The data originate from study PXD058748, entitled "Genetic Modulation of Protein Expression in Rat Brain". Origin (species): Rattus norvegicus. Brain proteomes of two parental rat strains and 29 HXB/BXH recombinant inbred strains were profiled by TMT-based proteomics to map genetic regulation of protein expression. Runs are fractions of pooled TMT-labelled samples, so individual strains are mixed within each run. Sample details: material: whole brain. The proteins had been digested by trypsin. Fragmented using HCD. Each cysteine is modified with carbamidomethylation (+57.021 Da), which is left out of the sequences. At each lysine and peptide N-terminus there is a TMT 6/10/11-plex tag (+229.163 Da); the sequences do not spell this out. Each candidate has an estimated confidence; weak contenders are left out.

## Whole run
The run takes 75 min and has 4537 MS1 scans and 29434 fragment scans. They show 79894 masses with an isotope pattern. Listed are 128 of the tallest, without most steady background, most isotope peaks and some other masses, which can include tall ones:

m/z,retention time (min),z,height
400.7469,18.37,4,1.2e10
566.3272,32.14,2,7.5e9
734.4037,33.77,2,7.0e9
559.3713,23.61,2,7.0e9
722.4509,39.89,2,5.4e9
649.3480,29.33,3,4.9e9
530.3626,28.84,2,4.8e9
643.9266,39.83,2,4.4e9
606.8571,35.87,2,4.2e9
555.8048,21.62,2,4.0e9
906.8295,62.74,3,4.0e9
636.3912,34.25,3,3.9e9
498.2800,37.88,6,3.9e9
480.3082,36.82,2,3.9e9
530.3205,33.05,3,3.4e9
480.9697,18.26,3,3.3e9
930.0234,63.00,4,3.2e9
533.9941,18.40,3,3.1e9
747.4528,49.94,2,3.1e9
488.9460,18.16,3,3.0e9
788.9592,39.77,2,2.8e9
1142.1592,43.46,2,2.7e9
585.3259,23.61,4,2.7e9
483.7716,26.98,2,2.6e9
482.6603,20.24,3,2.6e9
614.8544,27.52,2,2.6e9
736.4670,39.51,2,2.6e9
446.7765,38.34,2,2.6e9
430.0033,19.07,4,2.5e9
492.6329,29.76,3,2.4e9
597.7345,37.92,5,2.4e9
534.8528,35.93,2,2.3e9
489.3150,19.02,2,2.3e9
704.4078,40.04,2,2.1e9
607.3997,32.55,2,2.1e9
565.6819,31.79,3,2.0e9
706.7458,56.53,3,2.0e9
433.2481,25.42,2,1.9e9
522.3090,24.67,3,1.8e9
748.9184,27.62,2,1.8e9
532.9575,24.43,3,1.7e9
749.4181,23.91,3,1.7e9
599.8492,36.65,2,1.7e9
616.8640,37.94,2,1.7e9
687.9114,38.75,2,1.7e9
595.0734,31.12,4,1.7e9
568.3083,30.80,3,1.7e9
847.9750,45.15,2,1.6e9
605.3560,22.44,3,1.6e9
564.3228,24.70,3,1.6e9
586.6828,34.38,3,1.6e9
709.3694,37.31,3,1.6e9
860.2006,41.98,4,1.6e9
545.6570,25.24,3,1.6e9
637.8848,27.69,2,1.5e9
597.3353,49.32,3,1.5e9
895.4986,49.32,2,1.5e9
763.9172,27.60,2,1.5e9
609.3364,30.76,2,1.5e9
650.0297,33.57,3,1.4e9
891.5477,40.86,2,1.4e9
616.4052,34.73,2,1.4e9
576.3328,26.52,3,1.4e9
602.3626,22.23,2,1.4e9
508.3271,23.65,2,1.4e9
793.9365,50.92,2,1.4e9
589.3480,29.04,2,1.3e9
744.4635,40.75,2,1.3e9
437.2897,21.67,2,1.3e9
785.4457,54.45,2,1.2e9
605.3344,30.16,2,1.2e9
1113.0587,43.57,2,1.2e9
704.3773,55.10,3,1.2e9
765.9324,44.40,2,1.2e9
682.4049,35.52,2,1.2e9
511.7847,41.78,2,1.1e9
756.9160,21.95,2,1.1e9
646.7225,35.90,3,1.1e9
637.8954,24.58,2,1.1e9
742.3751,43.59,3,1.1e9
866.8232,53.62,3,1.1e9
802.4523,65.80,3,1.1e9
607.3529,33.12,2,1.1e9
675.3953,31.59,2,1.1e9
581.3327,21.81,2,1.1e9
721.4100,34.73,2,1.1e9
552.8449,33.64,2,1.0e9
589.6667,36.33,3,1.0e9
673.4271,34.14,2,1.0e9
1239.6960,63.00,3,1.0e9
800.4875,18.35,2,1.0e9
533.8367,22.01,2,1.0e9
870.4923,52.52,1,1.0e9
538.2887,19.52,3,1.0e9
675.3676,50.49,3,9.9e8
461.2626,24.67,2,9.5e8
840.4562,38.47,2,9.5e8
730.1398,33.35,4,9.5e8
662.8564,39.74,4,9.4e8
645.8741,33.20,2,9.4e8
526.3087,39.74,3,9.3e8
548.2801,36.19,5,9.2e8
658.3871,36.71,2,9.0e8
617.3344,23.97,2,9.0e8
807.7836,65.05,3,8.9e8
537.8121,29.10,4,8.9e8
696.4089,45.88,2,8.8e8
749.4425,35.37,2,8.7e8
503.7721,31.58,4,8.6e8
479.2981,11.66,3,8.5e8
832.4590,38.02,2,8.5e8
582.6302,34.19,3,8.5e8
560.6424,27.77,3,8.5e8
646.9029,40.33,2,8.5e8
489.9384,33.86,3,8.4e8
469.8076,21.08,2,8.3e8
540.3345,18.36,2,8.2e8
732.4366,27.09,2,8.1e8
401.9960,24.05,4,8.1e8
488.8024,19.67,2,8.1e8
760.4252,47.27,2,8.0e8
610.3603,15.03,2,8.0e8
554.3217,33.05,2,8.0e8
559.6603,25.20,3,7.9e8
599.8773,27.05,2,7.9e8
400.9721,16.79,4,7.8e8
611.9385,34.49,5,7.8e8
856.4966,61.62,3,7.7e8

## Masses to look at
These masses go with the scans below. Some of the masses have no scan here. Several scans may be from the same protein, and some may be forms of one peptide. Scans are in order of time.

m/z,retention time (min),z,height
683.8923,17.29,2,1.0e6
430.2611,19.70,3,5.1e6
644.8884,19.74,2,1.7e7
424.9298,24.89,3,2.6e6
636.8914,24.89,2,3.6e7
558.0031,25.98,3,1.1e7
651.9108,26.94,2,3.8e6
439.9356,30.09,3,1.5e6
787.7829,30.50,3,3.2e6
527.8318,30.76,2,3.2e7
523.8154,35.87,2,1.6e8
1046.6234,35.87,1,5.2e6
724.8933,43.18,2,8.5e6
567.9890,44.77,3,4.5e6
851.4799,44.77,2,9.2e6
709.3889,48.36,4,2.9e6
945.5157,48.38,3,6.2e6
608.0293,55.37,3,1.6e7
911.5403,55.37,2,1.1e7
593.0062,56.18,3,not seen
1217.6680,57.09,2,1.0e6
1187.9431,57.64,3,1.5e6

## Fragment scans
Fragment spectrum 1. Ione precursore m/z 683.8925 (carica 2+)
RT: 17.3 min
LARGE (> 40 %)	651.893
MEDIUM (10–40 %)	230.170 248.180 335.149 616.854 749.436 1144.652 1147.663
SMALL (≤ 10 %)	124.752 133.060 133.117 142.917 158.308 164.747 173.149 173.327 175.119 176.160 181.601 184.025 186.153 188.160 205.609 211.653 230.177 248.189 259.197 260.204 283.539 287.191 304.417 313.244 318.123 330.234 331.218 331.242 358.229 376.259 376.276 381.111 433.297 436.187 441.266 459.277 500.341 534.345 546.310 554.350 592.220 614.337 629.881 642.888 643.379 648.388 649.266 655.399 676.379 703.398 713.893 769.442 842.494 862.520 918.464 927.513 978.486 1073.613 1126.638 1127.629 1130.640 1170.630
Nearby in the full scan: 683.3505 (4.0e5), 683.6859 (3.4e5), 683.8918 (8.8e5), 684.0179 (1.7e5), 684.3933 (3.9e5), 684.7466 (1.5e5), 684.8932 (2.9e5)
Annotation: y1 +K (376.276); y2 +G (433.297); y3 +T (534.345); y4 +N (648.388); y5 +T (749.436); y6 +L (862.520); b1 +G (287.191); b2 +A (358.229); b3-CH4SO (441.266); b4-CH4SO (554.350); b5-CH4SO (655.399); b6-CH4SO (769.442); b8-CH4SO (927.513); a1 (259.197); a2 (330.234); parent-CH4SO++ (651.893); whole tag (230.170)
Candidate: GAM(+15.99)LTNTGK
Estimated probability: 0.99
Source protein: RB binding protein 6, ubiquitin ligase (Rbbp6, A0ABK0LEQ4)

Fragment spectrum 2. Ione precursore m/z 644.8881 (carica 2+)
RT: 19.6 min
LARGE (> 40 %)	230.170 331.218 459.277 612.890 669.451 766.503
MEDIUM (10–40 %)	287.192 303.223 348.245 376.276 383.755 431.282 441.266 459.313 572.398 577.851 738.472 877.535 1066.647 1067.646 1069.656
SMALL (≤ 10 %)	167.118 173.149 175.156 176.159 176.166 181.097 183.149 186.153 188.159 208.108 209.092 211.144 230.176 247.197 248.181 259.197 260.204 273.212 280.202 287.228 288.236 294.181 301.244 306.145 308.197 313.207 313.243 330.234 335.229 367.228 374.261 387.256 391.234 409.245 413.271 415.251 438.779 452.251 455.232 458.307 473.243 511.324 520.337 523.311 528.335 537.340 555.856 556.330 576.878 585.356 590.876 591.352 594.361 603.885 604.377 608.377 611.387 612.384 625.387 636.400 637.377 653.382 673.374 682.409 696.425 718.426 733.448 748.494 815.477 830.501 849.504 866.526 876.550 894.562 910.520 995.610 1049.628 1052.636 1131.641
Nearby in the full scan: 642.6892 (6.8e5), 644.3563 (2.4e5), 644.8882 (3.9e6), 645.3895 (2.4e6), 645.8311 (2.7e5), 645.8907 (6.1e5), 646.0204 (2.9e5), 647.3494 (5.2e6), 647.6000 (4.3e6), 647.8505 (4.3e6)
Annotation: y1 +K (376.276); y2 +M(+15.99) (523.311); y3 +L (636.400); y4 +P (733.448); y4++ (367.228); y5 +P (830.501); b1 +T (331.218); b2 +Q (459.277); b3 +P (556.330); b4 +P (653.382); y2-CH4SO (459.313); y3-CH4SO (572.398); y4-CH4SO (669.451); y4-CH4SO++ (335.229); y5-CH4SO (766.503); y6-CH4SO (894.562); b2-H2O (441.266); b6-CH4SO (849.504); a1 (303.223); a2 (431.282); a3 (528.335); a4 (625.387); parent-CH4SO++ (612.890); internal-PPL (308.197); internal-PPLM(+15.99) (455.232); whole tag (230.170)
Candidate: TQPPLM(+15.99)K
Estimated probability: 0.99
Source protein: Actin related protein 10 (Actr10, A0A8I6A8R4)

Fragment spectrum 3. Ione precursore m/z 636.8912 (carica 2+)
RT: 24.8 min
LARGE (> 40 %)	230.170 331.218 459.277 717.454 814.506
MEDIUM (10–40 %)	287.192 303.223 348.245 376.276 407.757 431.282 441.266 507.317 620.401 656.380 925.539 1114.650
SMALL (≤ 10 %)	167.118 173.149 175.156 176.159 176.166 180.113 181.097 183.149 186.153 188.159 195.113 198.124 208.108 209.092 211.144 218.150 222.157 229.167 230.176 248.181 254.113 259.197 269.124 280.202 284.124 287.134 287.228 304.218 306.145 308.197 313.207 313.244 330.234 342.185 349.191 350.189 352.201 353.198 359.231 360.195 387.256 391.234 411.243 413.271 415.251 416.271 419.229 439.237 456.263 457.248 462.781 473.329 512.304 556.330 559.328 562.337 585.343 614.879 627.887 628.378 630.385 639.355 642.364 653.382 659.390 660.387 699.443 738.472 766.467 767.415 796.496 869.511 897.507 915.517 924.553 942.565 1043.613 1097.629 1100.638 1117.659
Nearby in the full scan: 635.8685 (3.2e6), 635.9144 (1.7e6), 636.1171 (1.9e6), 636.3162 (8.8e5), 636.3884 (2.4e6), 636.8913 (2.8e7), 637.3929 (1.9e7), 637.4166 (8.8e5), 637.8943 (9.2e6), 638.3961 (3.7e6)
Compared with scan 2, this peptide measures about 15.99 Da lighter. Recurring here: scan 2's b1, b2, b3, b4 and y1. Moved by the same mass, divided by the ion's charge: that scan's y2 to 507.317, y3 to 620.401, y4 to 717.454, y4++ to 359.231, y5 to 814.506.
Annotation: y1 +K (376.276); y2 +M (507.317); y3 +L (620.401); y4 +P (717.454); y4++ (359.231); y5 +P (814.506); y5++ (407.757); y6 +Q (942.565); b1 +T (331.218); b2 +Q (459.277); b3 +P (556.330); b4 +P (653.382); b5 +L (766.467); b6 +M (897.507); y4-H2O (699.443); y6-NH3 (925.539); b2-H2O (441.266); a1 (303.223); a2 (431.282); a5 (738.472); a6 (869.511); parent-H2O++ (627.887); parent-NH3++ (628.378); internal-PP-CO (167.118); internal-PL-CO (183.149); internal-PP (195.113); internal-PL (211.144); internal-PPL (308.197); internal-PLM (342.185); internal-PPLM (439.237); whole tag (230.170)
Candidate: TQPPLMK
Estimated probability: 0.99
Source protein: Actin related protein 10 (Actr10, A0A8I6A8R4)

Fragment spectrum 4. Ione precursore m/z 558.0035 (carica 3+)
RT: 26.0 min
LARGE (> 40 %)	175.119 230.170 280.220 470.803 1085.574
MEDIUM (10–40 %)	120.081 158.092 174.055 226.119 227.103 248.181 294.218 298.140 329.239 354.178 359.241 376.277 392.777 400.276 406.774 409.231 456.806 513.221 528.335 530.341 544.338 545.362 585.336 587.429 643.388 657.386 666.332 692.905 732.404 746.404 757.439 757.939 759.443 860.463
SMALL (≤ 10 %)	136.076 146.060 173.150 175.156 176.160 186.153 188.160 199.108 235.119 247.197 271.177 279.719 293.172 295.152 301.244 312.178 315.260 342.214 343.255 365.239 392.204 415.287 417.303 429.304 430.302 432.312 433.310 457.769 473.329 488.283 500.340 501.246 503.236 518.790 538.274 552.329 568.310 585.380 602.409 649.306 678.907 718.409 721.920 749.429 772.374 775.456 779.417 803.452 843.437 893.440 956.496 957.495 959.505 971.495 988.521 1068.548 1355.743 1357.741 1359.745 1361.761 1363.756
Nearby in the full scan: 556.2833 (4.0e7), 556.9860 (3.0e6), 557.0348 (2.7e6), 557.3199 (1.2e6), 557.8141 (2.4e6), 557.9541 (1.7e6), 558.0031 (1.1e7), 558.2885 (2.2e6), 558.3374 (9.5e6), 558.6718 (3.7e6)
Annotation: y1 +R (175.119); y3 +AL (359.241); y4 +E (488.283); y5 +P (585.336); y5++ (293.172); y6 +F (732.404); y7 +Q (860.463); y8 +Q (988.521); y9 +P (1085.574); b1 +K (587.429); b1++ (294.218); b3++ +PQ (406.774); b4++ +Q (470.803); b5++ +F (544.338); b7++ +PE (657.386); b8++ +A (692.905); y1-NH3 (158.092); y2-NH3 (271.177); y3-NH3 (342.214); y5-NH3 (568.310); y7-NH3 (843.437); y8-NH3 (971.495); y9-NH3 (1068.548); parent-NH3+++ (552.329); internal-PEA (298.140); internal-PQQ (354.178); internal-PQQF (501.246); imm F (120.081); whole tag (230.170)
Candidate: KPQQFPEALR
Estimated probability: 0.99
Source protein: Integrin subunit alpha D (Itgam, A0A0G2K4L8)

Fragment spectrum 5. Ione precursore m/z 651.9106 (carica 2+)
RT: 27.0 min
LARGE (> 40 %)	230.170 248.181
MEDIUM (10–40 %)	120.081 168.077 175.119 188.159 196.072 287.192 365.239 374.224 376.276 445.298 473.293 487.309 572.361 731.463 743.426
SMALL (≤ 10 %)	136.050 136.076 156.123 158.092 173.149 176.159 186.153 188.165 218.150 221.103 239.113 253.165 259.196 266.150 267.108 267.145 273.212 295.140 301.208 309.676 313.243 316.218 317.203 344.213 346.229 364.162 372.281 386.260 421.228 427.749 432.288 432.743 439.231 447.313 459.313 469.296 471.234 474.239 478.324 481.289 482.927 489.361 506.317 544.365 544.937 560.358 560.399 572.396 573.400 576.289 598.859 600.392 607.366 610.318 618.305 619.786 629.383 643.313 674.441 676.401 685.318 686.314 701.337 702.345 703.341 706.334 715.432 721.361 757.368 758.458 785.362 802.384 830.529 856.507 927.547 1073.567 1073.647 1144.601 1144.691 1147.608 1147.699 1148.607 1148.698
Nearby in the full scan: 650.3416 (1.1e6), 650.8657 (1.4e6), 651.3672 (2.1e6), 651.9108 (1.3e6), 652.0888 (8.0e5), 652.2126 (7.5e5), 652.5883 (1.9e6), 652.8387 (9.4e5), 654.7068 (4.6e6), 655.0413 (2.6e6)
Annotation: y1 +K (376.276); y2 +A (447.313); y3 +L (560.399); y4 +N (674.441); y5 +G (731.463); y6 +V (830.529); b1 +G (287.192); b2 +S (374.224); b3 +V (473.293); b4 +V (572.361); b5 +G (629.383); b6 +N (743.426); b7 +L (856.507); b8 +A (927.547); a1 (259.196); a2 (346.229); a3 (445.298); a4 (544.365); a6 (715.432); whole tag (230.170)
Candidate: GSVVGNLAK
Estimated probability: 0.99
Source protein: Protocadherin gamma subfamily B, 7 (Pcdhgb7, A0A9K3Y786)

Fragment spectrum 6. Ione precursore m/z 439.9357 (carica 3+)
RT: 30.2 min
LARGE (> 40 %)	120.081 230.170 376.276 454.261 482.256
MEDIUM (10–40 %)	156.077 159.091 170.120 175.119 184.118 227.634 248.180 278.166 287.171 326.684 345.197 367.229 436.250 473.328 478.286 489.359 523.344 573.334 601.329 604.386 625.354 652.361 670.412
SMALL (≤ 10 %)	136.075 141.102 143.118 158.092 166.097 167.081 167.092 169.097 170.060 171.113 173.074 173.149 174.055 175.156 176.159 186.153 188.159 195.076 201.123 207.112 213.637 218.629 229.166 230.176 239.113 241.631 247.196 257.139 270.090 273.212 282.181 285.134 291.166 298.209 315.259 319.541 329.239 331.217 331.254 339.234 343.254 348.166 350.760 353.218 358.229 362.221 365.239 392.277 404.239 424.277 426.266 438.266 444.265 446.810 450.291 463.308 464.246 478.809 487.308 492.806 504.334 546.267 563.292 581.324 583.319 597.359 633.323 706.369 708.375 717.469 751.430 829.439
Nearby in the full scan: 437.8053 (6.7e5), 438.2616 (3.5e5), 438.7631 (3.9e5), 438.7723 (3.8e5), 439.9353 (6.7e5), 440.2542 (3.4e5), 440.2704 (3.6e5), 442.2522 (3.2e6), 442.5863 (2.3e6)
Annotation: y1 +K (376.276); y2 +L (489.359); y3 +D (604.386); y4 +I (717.469); b1 +H (367.229); b1++ (184.118); b2 +S (454.261); b2++ (227.634); b3 +F (601.329); b5 +ID (829.439); b2-H2O (436.250); b2-H2O++ (218.629); b3-H2O (583.319); a1 (339.234); a2 (426.266); a3 (573.334); imm F (120.081); whole tag (230.170)
Candidate: HSFIDLK
Estimated probability: 0.85
Other possibilities: HSFLDLK 0.10
The I/L forms fit the peaks equally well.
Source protein: Family with sequence similarity 171, member B (Fam171b, D3ZTG3)

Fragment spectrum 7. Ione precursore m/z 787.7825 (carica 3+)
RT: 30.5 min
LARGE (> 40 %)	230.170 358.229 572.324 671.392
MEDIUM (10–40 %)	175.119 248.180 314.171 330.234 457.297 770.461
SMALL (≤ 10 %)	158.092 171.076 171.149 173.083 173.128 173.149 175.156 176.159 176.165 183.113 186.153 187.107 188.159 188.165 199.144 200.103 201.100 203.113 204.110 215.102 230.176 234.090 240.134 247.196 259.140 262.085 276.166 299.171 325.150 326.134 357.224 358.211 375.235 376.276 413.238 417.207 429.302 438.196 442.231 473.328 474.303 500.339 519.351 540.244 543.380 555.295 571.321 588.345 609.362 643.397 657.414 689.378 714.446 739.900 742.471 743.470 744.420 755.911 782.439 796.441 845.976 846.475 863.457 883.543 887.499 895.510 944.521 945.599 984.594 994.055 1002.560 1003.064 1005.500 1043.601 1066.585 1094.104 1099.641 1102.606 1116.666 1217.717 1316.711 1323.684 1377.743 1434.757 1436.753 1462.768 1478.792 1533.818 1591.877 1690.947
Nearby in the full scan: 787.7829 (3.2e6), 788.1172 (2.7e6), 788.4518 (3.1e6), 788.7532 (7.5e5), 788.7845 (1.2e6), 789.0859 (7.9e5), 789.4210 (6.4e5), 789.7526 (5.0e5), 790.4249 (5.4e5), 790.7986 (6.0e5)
Annotation: y1 +R (175.119); y2 +T (276.166); y3 +V (375.235); y4 +V (474.303); y5 +N (588.345); y6 +K (945.599); y8 +GN (1116.666); y9 +T (1217.717); y9++ (609.362); y10 +C (1377.743); y10++ (689.378); y11 +T (1478.792); y11++ (739.900); y12 +I (1591.877); y12++ (796.441); y13 +V (1690.947); y13++ (845.976); y14++ +V (895.510); y16++ +VD (1002.560); b1 +Q (358.229); b2 +V (457.297); b3 +D (572.324); b4 +V (671.392); b5 +V (770.461); b6 +I (883.543); b7 +T (984.594); b12++ (887.499); b13++ +N (944.521); b14++ +V (994.055); b16++ +VT (1094.104); y1-NH3 (158.092); y2-NH3 (259.140); y3-H2O (357.224); y3-NH3 (358.211); y5-NH3 (571.321); y8-NH3 (1099.641); b3-NH3 (555.295); a1 (330.234); a2 (429.302); a4 (643.397); internal-VV-CO (171.149); internal-VD-CO (187.107); internal-VV (199.144); internal-VD (215.102); internal-TC-CO (234.090); internal-TC (262.085); internal-VDV (314.171); internal-VDVV (413.238); whole tag (230.170); y13++ M+1 (846.475); y16++ M+1 (1003.064)
Candidate: QVDVVITCTGNKNVVTR
Estimated probability: 0.99
Source protein: S-adenosylhomocysteine hydrolase-like protein 1 (Ahcyl1, B5DFN2)

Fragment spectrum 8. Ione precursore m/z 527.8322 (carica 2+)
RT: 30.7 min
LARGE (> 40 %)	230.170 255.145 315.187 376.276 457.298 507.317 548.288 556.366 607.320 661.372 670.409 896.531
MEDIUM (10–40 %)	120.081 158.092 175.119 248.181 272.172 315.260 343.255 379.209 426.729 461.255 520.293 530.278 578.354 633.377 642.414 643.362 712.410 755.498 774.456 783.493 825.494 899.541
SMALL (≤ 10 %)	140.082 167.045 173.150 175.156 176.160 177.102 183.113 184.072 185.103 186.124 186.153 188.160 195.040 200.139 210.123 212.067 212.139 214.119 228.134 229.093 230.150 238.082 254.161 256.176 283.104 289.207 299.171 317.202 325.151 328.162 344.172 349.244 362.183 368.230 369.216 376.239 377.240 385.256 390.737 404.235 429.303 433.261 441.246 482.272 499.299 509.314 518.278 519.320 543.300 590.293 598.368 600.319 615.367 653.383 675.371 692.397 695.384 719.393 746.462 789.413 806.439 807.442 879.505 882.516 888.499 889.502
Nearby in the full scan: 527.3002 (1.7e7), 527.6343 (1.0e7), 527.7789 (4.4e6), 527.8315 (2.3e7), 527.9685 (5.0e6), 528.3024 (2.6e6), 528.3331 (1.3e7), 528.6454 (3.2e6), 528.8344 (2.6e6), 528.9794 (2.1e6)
Annotation: y1 +R (175.119); y2 +P (272.172); y3 +L (385.256); y4 +N (499.299); y5 +V (598.368); y6 +N (712.410); b1 +L (343.255); b2 +N (457.298); b3 +V (556.366); b4 +N (670.409); b5 +L (783.493); y1-NH3 (158.092); y2-H2O (254.161); y2-NH3 (255.145); y3-NH3 (368.230); y4-NH3 (482.272); y6-NH3 (695.384); b4-NH3 (653.383); a1 (315.260); a2 (429.303); a4 (642.414); a5 (755.498); parent-NH3++ (519.320); internal-NVN (328.162); internal-NVNL (441.246); whole tag (230.170)
Candidate: LNVNLPR
Estimated probability: 0.99
Source protein: Phosphoinositide phospholipase C (Plch2, A0A8I6GE85)

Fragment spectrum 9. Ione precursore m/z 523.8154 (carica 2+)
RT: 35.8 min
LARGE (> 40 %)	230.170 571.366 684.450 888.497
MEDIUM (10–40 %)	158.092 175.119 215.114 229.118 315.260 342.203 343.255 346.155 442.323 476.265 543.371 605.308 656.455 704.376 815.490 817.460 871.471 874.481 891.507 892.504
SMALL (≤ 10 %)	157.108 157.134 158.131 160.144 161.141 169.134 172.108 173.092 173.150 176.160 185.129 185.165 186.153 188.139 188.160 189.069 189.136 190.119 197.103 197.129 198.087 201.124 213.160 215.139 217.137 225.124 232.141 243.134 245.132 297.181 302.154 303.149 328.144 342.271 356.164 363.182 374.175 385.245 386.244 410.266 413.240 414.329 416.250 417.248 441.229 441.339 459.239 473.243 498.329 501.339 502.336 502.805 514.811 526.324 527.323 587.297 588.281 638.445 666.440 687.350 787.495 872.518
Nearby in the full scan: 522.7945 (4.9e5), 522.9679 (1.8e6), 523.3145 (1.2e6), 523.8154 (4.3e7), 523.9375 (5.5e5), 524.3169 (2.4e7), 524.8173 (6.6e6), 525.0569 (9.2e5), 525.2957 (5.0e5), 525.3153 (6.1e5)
Annotation: y1 +R (175.119); y2 +G (232.141); y3 +M (363.182); y4 +L (476.265); y5 +E (605.308); y6 +V (704.376); b1 +I (343.255); b2 +V (442.323); b3 +E (571.366); b4 +L (684.450); b5 +M (815.490); b6 +G (872.518); y1-H2O (157.108); y1-NH3 (158.092); y2-NH3 (215.114); y3-NH3 (346.155); y4-NH3 (459.239); y5-H2O (587.297); y5-NH3 (588.281); y6-NH3 (687.350); b4-H2O (666.440); a1 (315.260); a2 (414.329); a3 (543.371); a4 (656.455); a5 (787.495); parent-H2O++ (514.811); internal-MG (189.069); internal-VE-CO (201.124); internal-EL-CO (215.139); internal-LM-CO (217.137); internal-EL-H2O (225.124); internal-VE (229.118); internal-EL (243.134); internal-LM (245.132); internal-LMG (302.154); internal-VEL (342.203); internal-ELM-H2O (356.164); internal-ELM (374.175); internal-VELM (473.243); whole tag (230.170)
Candidate: IVELMGR
Estimated probability: 0.99
Source protein: Glycerol-3-phosphate dehydrogenase, mitochondrial (Gpd2, P35571)

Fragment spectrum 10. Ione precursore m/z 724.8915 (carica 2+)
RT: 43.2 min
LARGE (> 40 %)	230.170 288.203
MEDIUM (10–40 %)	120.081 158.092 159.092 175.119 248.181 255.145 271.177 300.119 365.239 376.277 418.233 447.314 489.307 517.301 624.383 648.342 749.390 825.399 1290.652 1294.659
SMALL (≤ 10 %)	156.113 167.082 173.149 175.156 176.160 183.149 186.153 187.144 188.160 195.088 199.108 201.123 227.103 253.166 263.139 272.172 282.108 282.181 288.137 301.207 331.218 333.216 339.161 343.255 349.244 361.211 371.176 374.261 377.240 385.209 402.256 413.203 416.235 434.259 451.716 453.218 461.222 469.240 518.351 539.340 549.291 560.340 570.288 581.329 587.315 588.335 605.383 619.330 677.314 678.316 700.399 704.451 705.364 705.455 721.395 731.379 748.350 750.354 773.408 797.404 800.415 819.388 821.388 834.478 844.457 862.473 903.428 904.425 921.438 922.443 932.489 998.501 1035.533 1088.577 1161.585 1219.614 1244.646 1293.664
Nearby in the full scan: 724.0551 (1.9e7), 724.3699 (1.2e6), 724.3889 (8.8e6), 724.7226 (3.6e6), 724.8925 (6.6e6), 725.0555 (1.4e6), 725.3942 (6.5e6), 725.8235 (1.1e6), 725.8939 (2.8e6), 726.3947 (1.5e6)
Annotation: y1 +R (175.119); y2 +L (288.203); y5 +PSD (587.315); y6 +L (700.399); y8 +MT (932.489); y10 +GV (1088.577); b1 +M (361.211); b2 +G (418.233); b3 +V (517.301); b4 +M (648.342); b5 +T (749.390); b6 +L (862.473); b9 +PSD (1161.585); y1-NH3 (158.092); y2-NH3 (271.177); y5-NH3 (570.288); b5-H2O (731.379); b6-H2O (844.457); a1 (333.216); a3 (489.307); a5 (721.395); a6 (834.478); internal-PSD-H2O (282.108); internal-GVM (288.137); internal-PSD (300.119); internal-LPSD (413.203); whole tag (230.170)
Candidate: MGVMTLPSDLR
Estimated probability: 0.99
Source protein: Liprin-alpha-4 (Ppfia4, Q91Z80)

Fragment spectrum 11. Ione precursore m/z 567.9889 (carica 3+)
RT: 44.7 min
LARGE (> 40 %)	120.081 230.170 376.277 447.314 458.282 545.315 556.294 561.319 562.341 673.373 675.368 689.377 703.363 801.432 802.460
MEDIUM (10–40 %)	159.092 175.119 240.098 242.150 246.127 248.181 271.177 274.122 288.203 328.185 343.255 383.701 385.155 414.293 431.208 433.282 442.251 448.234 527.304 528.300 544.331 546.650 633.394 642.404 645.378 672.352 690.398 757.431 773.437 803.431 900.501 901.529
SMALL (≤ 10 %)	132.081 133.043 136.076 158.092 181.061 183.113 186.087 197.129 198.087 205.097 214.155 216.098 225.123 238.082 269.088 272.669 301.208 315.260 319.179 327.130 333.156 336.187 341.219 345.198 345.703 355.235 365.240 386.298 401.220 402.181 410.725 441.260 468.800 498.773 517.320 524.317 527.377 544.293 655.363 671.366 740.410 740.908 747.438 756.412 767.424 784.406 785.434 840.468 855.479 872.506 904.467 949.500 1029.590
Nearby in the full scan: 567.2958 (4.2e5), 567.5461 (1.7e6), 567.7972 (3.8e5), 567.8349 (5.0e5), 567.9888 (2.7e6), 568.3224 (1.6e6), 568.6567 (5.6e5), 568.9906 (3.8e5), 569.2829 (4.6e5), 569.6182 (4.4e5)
Annotation: y1 +R (175.119); y2 +L (288.203); y3 +C (448.234); y4 +L (561.319); y5 +Q (689.377); y6 +L (802.460); y7 +V (901.529); y8 +Q (1029.590); b1 +L (343.255); b2 +D (458.282); b3 +S (545.315); b4 +Q (673.373); b5 +Q (801.432); b6 +V (900.501); y1-NH3 (158.092); y2-NH3 (271.177); y3-NH3 (431.208); y4-NH3 (544.293); y5-NH3 (672.352); y6-NH3 (785.434); b3-H2O (527.304); b4-H2O (655.363); b5-NH3 (784.406); a1 (315.260); a3 (517.320); a4 (645.378); a5 (773.437); a6 (872.506); internal-SQ-H2O (198.087); internal-LQ-CO (214.155); internal-SQ (216.098); internal-LQ (242.150); internal-LC-CO (246.127); internal-LC (274.122); internal-QVL (341.219); internal-LQL (355.235); internal-QLC (402.181); imm C(cam) (133.043); whole tag (230.170)
Candidate: LDSQQVLQLCLR
Estimated probability: 0.99
Source protein: BLOC-1-related complex subunit 5 (Borcs5, F7EXS9)

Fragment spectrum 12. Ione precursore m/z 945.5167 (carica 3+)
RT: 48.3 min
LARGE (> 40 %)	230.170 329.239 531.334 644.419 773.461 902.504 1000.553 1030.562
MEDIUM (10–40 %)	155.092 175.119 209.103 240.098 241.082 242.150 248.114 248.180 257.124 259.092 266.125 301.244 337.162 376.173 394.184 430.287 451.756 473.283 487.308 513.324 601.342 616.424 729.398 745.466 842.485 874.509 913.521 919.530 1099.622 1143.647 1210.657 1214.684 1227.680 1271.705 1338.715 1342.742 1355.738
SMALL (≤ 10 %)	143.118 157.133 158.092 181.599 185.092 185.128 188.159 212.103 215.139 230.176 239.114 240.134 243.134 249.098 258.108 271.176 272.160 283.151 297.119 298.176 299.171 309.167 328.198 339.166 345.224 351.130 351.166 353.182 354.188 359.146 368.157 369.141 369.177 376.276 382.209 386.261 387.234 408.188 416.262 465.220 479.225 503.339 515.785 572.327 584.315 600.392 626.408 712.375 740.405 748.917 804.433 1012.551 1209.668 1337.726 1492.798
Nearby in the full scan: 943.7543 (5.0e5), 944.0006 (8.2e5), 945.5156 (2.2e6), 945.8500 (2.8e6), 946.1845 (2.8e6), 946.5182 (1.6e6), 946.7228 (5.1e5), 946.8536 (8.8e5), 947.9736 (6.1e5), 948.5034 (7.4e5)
Annotation: y1 +R (175.119); y3 +GI (345.224); y4 +A (416.262); y5 +G (473.283); y6 +Q (601.342); y7 +Q (729.398); y8 +L (842.485); y9 +A (913.521); y10 +S (1000.553); y11 +V (1099.622); y12 +Q (1227.680); y13 +Q (1355.738); y14 +H (1492.798); b1 +V (329.239); b2 +T (430.287); b3 +T (531.334); b4 +L (644.419); b5 +E (773.461); b6 +E (902.504); b7 +Q (1030.562); b8 +L (1143.647); b9 +A (1214.684); b10 +G (1271.705); b11 +A (1342.742); b12++ +H (740.405); b13++ +Q (804.433); y1-NH3 (158.092); y2-NH3 (271.176); y3-NH3 (328.198); y6-NH3 (584.315); y7-NH3 (712.375); y12-H2O (1209.668); y12-NH3 (1210.657); y13-H2O (1337.726); y13-NH3 (1338.715); b3-H2O (513.324); b4-H2O (626.408); b7-H2O (1012.551); a1 (301.244); a3 (503.339); a4 (616.424); a5 (745.466); a6 (874.509); internal-LA-CO (157.133); internal-LA (185.128); internal-AH (209.103); internal-TL (215.139); internal-EQ-H2O (240.098); internal-EE-H2O (241.082); internal-QL (242.150); internal-LE (243.134); internal-QQ (257.124); internal-EQ (258.108); internal-EE (259.092); internal-HQ (266.125); internal-SAL (272.160); internal-GAGI (299.171); internal-AHQ (337.162); internal-HQQ (394.184); internal-AHQQ (465.220); whole tag (230.170)
Candidate: VTTLEEQLAGAHQQVSALQQGAGIR
Estimated probability: 0.99
Source protein: Liprin-alpha-4 (Ppfia4, Q91Z80)

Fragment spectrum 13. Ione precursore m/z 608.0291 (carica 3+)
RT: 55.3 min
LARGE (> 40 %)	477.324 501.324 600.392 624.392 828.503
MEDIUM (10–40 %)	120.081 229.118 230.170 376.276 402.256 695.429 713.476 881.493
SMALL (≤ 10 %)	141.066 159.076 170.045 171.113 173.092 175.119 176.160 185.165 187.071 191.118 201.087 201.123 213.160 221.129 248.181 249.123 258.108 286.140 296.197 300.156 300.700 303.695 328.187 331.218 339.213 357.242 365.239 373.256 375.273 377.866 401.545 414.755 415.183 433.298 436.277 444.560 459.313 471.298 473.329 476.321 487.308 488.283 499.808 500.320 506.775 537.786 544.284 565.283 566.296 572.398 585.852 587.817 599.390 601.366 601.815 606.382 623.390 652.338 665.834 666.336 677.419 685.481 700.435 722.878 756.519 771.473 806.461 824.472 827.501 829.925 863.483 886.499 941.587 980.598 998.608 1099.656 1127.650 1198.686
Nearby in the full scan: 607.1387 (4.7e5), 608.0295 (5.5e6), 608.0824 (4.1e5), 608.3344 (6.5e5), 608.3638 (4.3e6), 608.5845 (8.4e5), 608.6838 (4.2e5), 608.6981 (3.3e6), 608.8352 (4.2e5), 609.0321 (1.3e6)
Annotation: y1 +K (376.276); y2 +T (477.324); y3 +F (624.392); y4 +A (695.429); y5 +E (824.472); y6 +G (881.493); b1 +T (331.218); b2 +A (402.256); b3 +V (501.324); b4 +V (600.392); b5 +I (713.476); b6 +D (828.503); b7 +L (941.587); b8 +G (998.608); b9 +E (1127.650); b10 +A (1198.686); y2-H2O (459.313); y3-H2O (606.382); y3-H2O++ (303.695); y4-H2O (677.419); y4-H2O++ (339.213); y5-H2O (806.461); y6-H2O (863.483); b8-H2O (980.598); a3 (473.329); a4 (572.398); a5 (685.481); a9 (1099.656); internal-GE-CO (159.076); internal-AV (171.113); internal-EA-CO (173.092); internal-VI-CO (185.165); internal-GE (187.071); internal-EA (201.087); internal-ID-CO (201.123); internal-VI (213.160); internal-FT-CO (221.129); internal-ID (229.118); internal-FT (249.123); internal-GEA (258.108); internal-DLG (286.140); internal-LGE (300.156); internal-VID (328.187); internal-DLGE (415.183); imm F (120.081); whole tag (230.170)
Candidate: TAVVIDLGEAFTK
Estimated probability: 0.99
Source protein: Actin related protein 10 (Actr10, A0A8I6A8R4)

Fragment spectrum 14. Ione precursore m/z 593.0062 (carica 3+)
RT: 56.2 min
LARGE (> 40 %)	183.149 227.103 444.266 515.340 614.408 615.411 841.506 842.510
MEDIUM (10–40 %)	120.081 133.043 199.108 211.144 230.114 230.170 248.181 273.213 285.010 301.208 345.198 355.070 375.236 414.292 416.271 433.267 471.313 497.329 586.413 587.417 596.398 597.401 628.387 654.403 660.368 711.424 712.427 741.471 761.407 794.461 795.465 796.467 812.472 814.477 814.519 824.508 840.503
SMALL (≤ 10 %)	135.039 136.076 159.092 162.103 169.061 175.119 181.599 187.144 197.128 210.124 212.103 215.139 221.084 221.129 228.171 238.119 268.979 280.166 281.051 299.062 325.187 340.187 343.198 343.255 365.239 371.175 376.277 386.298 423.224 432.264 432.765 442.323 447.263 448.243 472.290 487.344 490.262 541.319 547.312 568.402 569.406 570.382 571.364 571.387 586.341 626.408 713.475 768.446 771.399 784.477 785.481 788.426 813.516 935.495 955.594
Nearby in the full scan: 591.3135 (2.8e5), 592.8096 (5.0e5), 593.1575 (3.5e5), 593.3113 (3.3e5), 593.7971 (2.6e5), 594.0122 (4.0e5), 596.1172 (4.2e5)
Annotation: y1 +R (175.119); y3 +SL (375.236); y4 +D (490.262); y6 +GL (660.368); y7 +Q (788.426); y8 +F (935.495); b1 +I (343.255); b2 +V (442.323); b3 +E (571.364); b4 +G (628.387); b5 +L (741.471); y7-NH3 (771.399); b6-H2O (824.508); a5 (713.475); imm F (120.081); whole tag (230.170)
Candidate: IVEGLTFQGLDSLR
Estimated probability: 0.90
Source protein: Leucine-rich repeats and immunoglobulin-like domains protein 2 (Lrig2, D3ZQV2)

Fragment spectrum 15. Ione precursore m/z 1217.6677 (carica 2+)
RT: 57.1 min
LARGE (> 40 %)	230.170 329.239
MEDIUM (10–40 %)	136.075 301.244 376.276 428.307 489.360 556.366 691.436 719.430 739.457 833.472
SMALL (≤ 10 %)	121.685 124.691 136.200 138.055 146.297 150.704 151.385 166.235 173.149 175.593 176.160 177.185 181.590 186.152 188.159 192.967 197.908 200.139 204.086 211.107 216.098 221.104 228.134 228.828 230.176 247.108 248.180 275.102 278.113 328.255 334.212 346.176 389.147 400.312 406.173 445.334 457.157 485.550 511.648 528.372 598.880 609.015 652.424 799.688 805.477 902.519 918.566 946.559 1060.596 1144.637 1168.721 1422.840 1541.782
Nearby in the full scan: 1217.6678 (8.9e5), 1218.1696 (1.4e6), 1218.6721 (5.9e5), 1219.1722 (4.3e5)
Annotation: y1 +K (376.276); y2 +L (489.360); y3 +Y (652.424); y4 +S (739.457); y5 +Y (902.519); y7 +EL (1144.637); b1 +V (329.239); b2 +V (428.307); b3 +Q (556.366); b4 +Y (719.430); b5 +N (833.472); b6 +I (946.559); b7 +N (1060.596); a1 (301.244); a2 (400.312); a3 (528.372); a4 (691.436); a5 (805.477); a6 (918.566); internal-VQ-CO (200.139); internal-NT (216.098); internal-VQ (228.134); internal-YN (278.113); internal-QYN (406.173); imm Y (136.075); whole tag (230.170)
Candidate: VVQYNINTEELYSYLK
Estimated probability: 0.99
Source protein: Actin related protein 10 (Actr10, A0A8I6A8R4)

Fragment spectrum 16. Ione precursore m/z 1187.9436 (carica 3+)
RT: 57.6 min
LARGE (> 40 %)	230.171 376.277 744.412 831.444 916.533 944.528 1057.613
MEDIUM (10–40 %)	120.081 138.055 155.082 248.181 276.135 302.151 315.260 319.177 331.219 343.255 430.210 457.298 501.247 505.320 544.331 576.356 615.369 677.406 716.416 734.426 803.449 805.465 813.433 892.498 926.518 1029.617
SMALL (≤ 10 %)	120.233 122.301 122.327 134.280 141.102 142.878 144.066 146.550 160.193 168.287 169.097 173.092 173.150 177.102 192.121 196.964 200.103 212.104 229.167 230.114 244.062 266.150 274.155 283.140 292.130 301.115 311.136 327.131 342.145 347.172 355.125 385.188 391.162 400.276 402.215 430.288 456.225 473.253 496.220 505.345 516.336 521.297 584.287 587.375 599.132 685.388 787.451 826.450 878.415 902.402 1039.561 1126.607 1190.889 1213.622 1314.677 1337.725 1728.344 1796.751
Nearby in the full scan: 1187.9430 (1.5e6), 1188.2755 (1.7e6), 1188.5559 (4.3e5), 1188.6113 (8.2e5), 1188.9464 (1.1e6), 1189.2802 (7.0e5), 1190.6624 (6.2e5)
Annotation: y1 +K (376.277); y2 +E (505.320); y3 +A (576.356); y4 +T (677.406); y5 +G (734.426); y6 +A (805.465); y7 +S (892.498); y8 +F (1039.561); y9 +S (1126.607); y10 +S (1213.622); y11 +T (1314.677); b1 +L (343.255); b2 +G (400.276); b3 +G (457.298); b4 +S (544.331); b5 +A (615.369); b6 +E (744.412); b7 +S (831.444); b8 +L (944.528); b9 +I (1057.613); y5-H2O (716.416); y6-H2O (787.451); b7-H2O (813.433); b8-H2O (926.518); a1 (315.260); a4 (516.336); a5 (587.375); a7 (803.449); a8 (916.533); a9 (1029.617); internal-PG (155.082); internal-AT (173.092); internal-QA (200.103); internal-TQ-H2O (212.104); internal-TQ (230.114); internal-FQ (276.135); internal-QGD (301.115); internal-PGF (302.151); internal-FQA (347.172); internal-GDAF (391.162); internal-PGFQ (430.210); internal-PGFQA (501.247); imm F (120.081); whole tag (230.171)
Candidate: LGGSAESLIPGFQATQGDAFATSSFSAGTAEK
Estimated probability: 0.99
Source protein: AP2-associated protein kinase 1 (Aak1, P0C1X8)

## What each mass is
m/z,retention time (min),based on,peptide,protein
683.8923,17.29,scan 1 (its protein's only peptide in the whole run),GAM(+15.99)LTNTGK,Rbbp6 (rests on one peptide)
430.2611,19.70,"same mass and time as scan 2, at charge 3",TQPPLM(+15.99)K,Actr10
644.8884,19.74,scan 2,TQPPLM(+15.99)K,Actr10
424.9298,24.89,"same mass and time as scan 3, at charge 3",TQPPLMK,Actr10
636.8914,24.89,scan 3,TQPPLMK,Actr10
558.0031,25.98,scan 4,KPQQFPEALR,Itgam
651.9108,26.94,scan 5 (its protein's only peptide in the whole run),GSVVGNLAK,Pcdhgb7 (rests on one peptide)
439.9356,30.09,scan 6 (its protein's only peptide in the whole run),HSFIDLK,Fam171b (rests on one peptide)
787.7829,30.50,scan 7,QVDVVITCTGNKNVVTR,Ahcyl1
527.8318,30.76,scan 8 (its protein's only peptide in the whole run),LNVNLPR,Plch2 (rests on one peptide)
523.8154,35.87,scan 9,IVELMGR,Gpd2
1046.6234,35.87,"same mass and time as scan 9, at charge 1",IVELMGR,Gpd2
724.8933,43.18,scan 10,MGVMTLPSDLR,Ppfia4
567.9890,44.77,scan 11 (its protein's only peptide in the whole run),LDSQQVLQLCLR,Borcs5 (rests on one peptide)
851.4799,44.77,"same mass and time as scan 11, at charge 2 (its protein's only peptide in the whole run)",LDSQQVLQLCLR,Borcs5 (rests on one peptide)
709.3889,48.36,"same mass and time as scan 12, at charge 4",VTTLEEQLAGAHQQVSALQQGAGIR,Ppfia4
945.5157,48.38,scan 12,VTTLEEQLAGAHQQVSALQQGAGIR,Ppfia4
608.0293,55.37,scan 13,TAVVIDLGEAFTK,Actr10
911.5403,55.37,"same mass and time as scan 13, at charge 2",TAVVIDLGEAFTK,Actr10
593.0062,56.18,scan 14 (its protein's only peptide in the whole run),IVEGLTFQGLDSLR,Lrig2 (rests on one peptide)
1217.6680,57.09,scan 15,VVQYNINTEELYSYLK,Actr10
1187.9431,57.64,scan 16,LGGSAESLIPGFQATQGDAFATSSFSAGTAEK,Aak1

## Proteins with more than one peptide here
- Scans 2, 3, 13 and 15: 3 peptides of Actin related protein 10 (Actr10, A0A8I6A8R4). These scans cover residues 14-26, 54-69 and 466-472 of its 479 residues.
- Scans 10 and 12: 2 peptides of Liprin-alpha-4 (Ppfia4, Q91Z80). These scans cover residues 37-61 and 523-533 of its 1043 residues.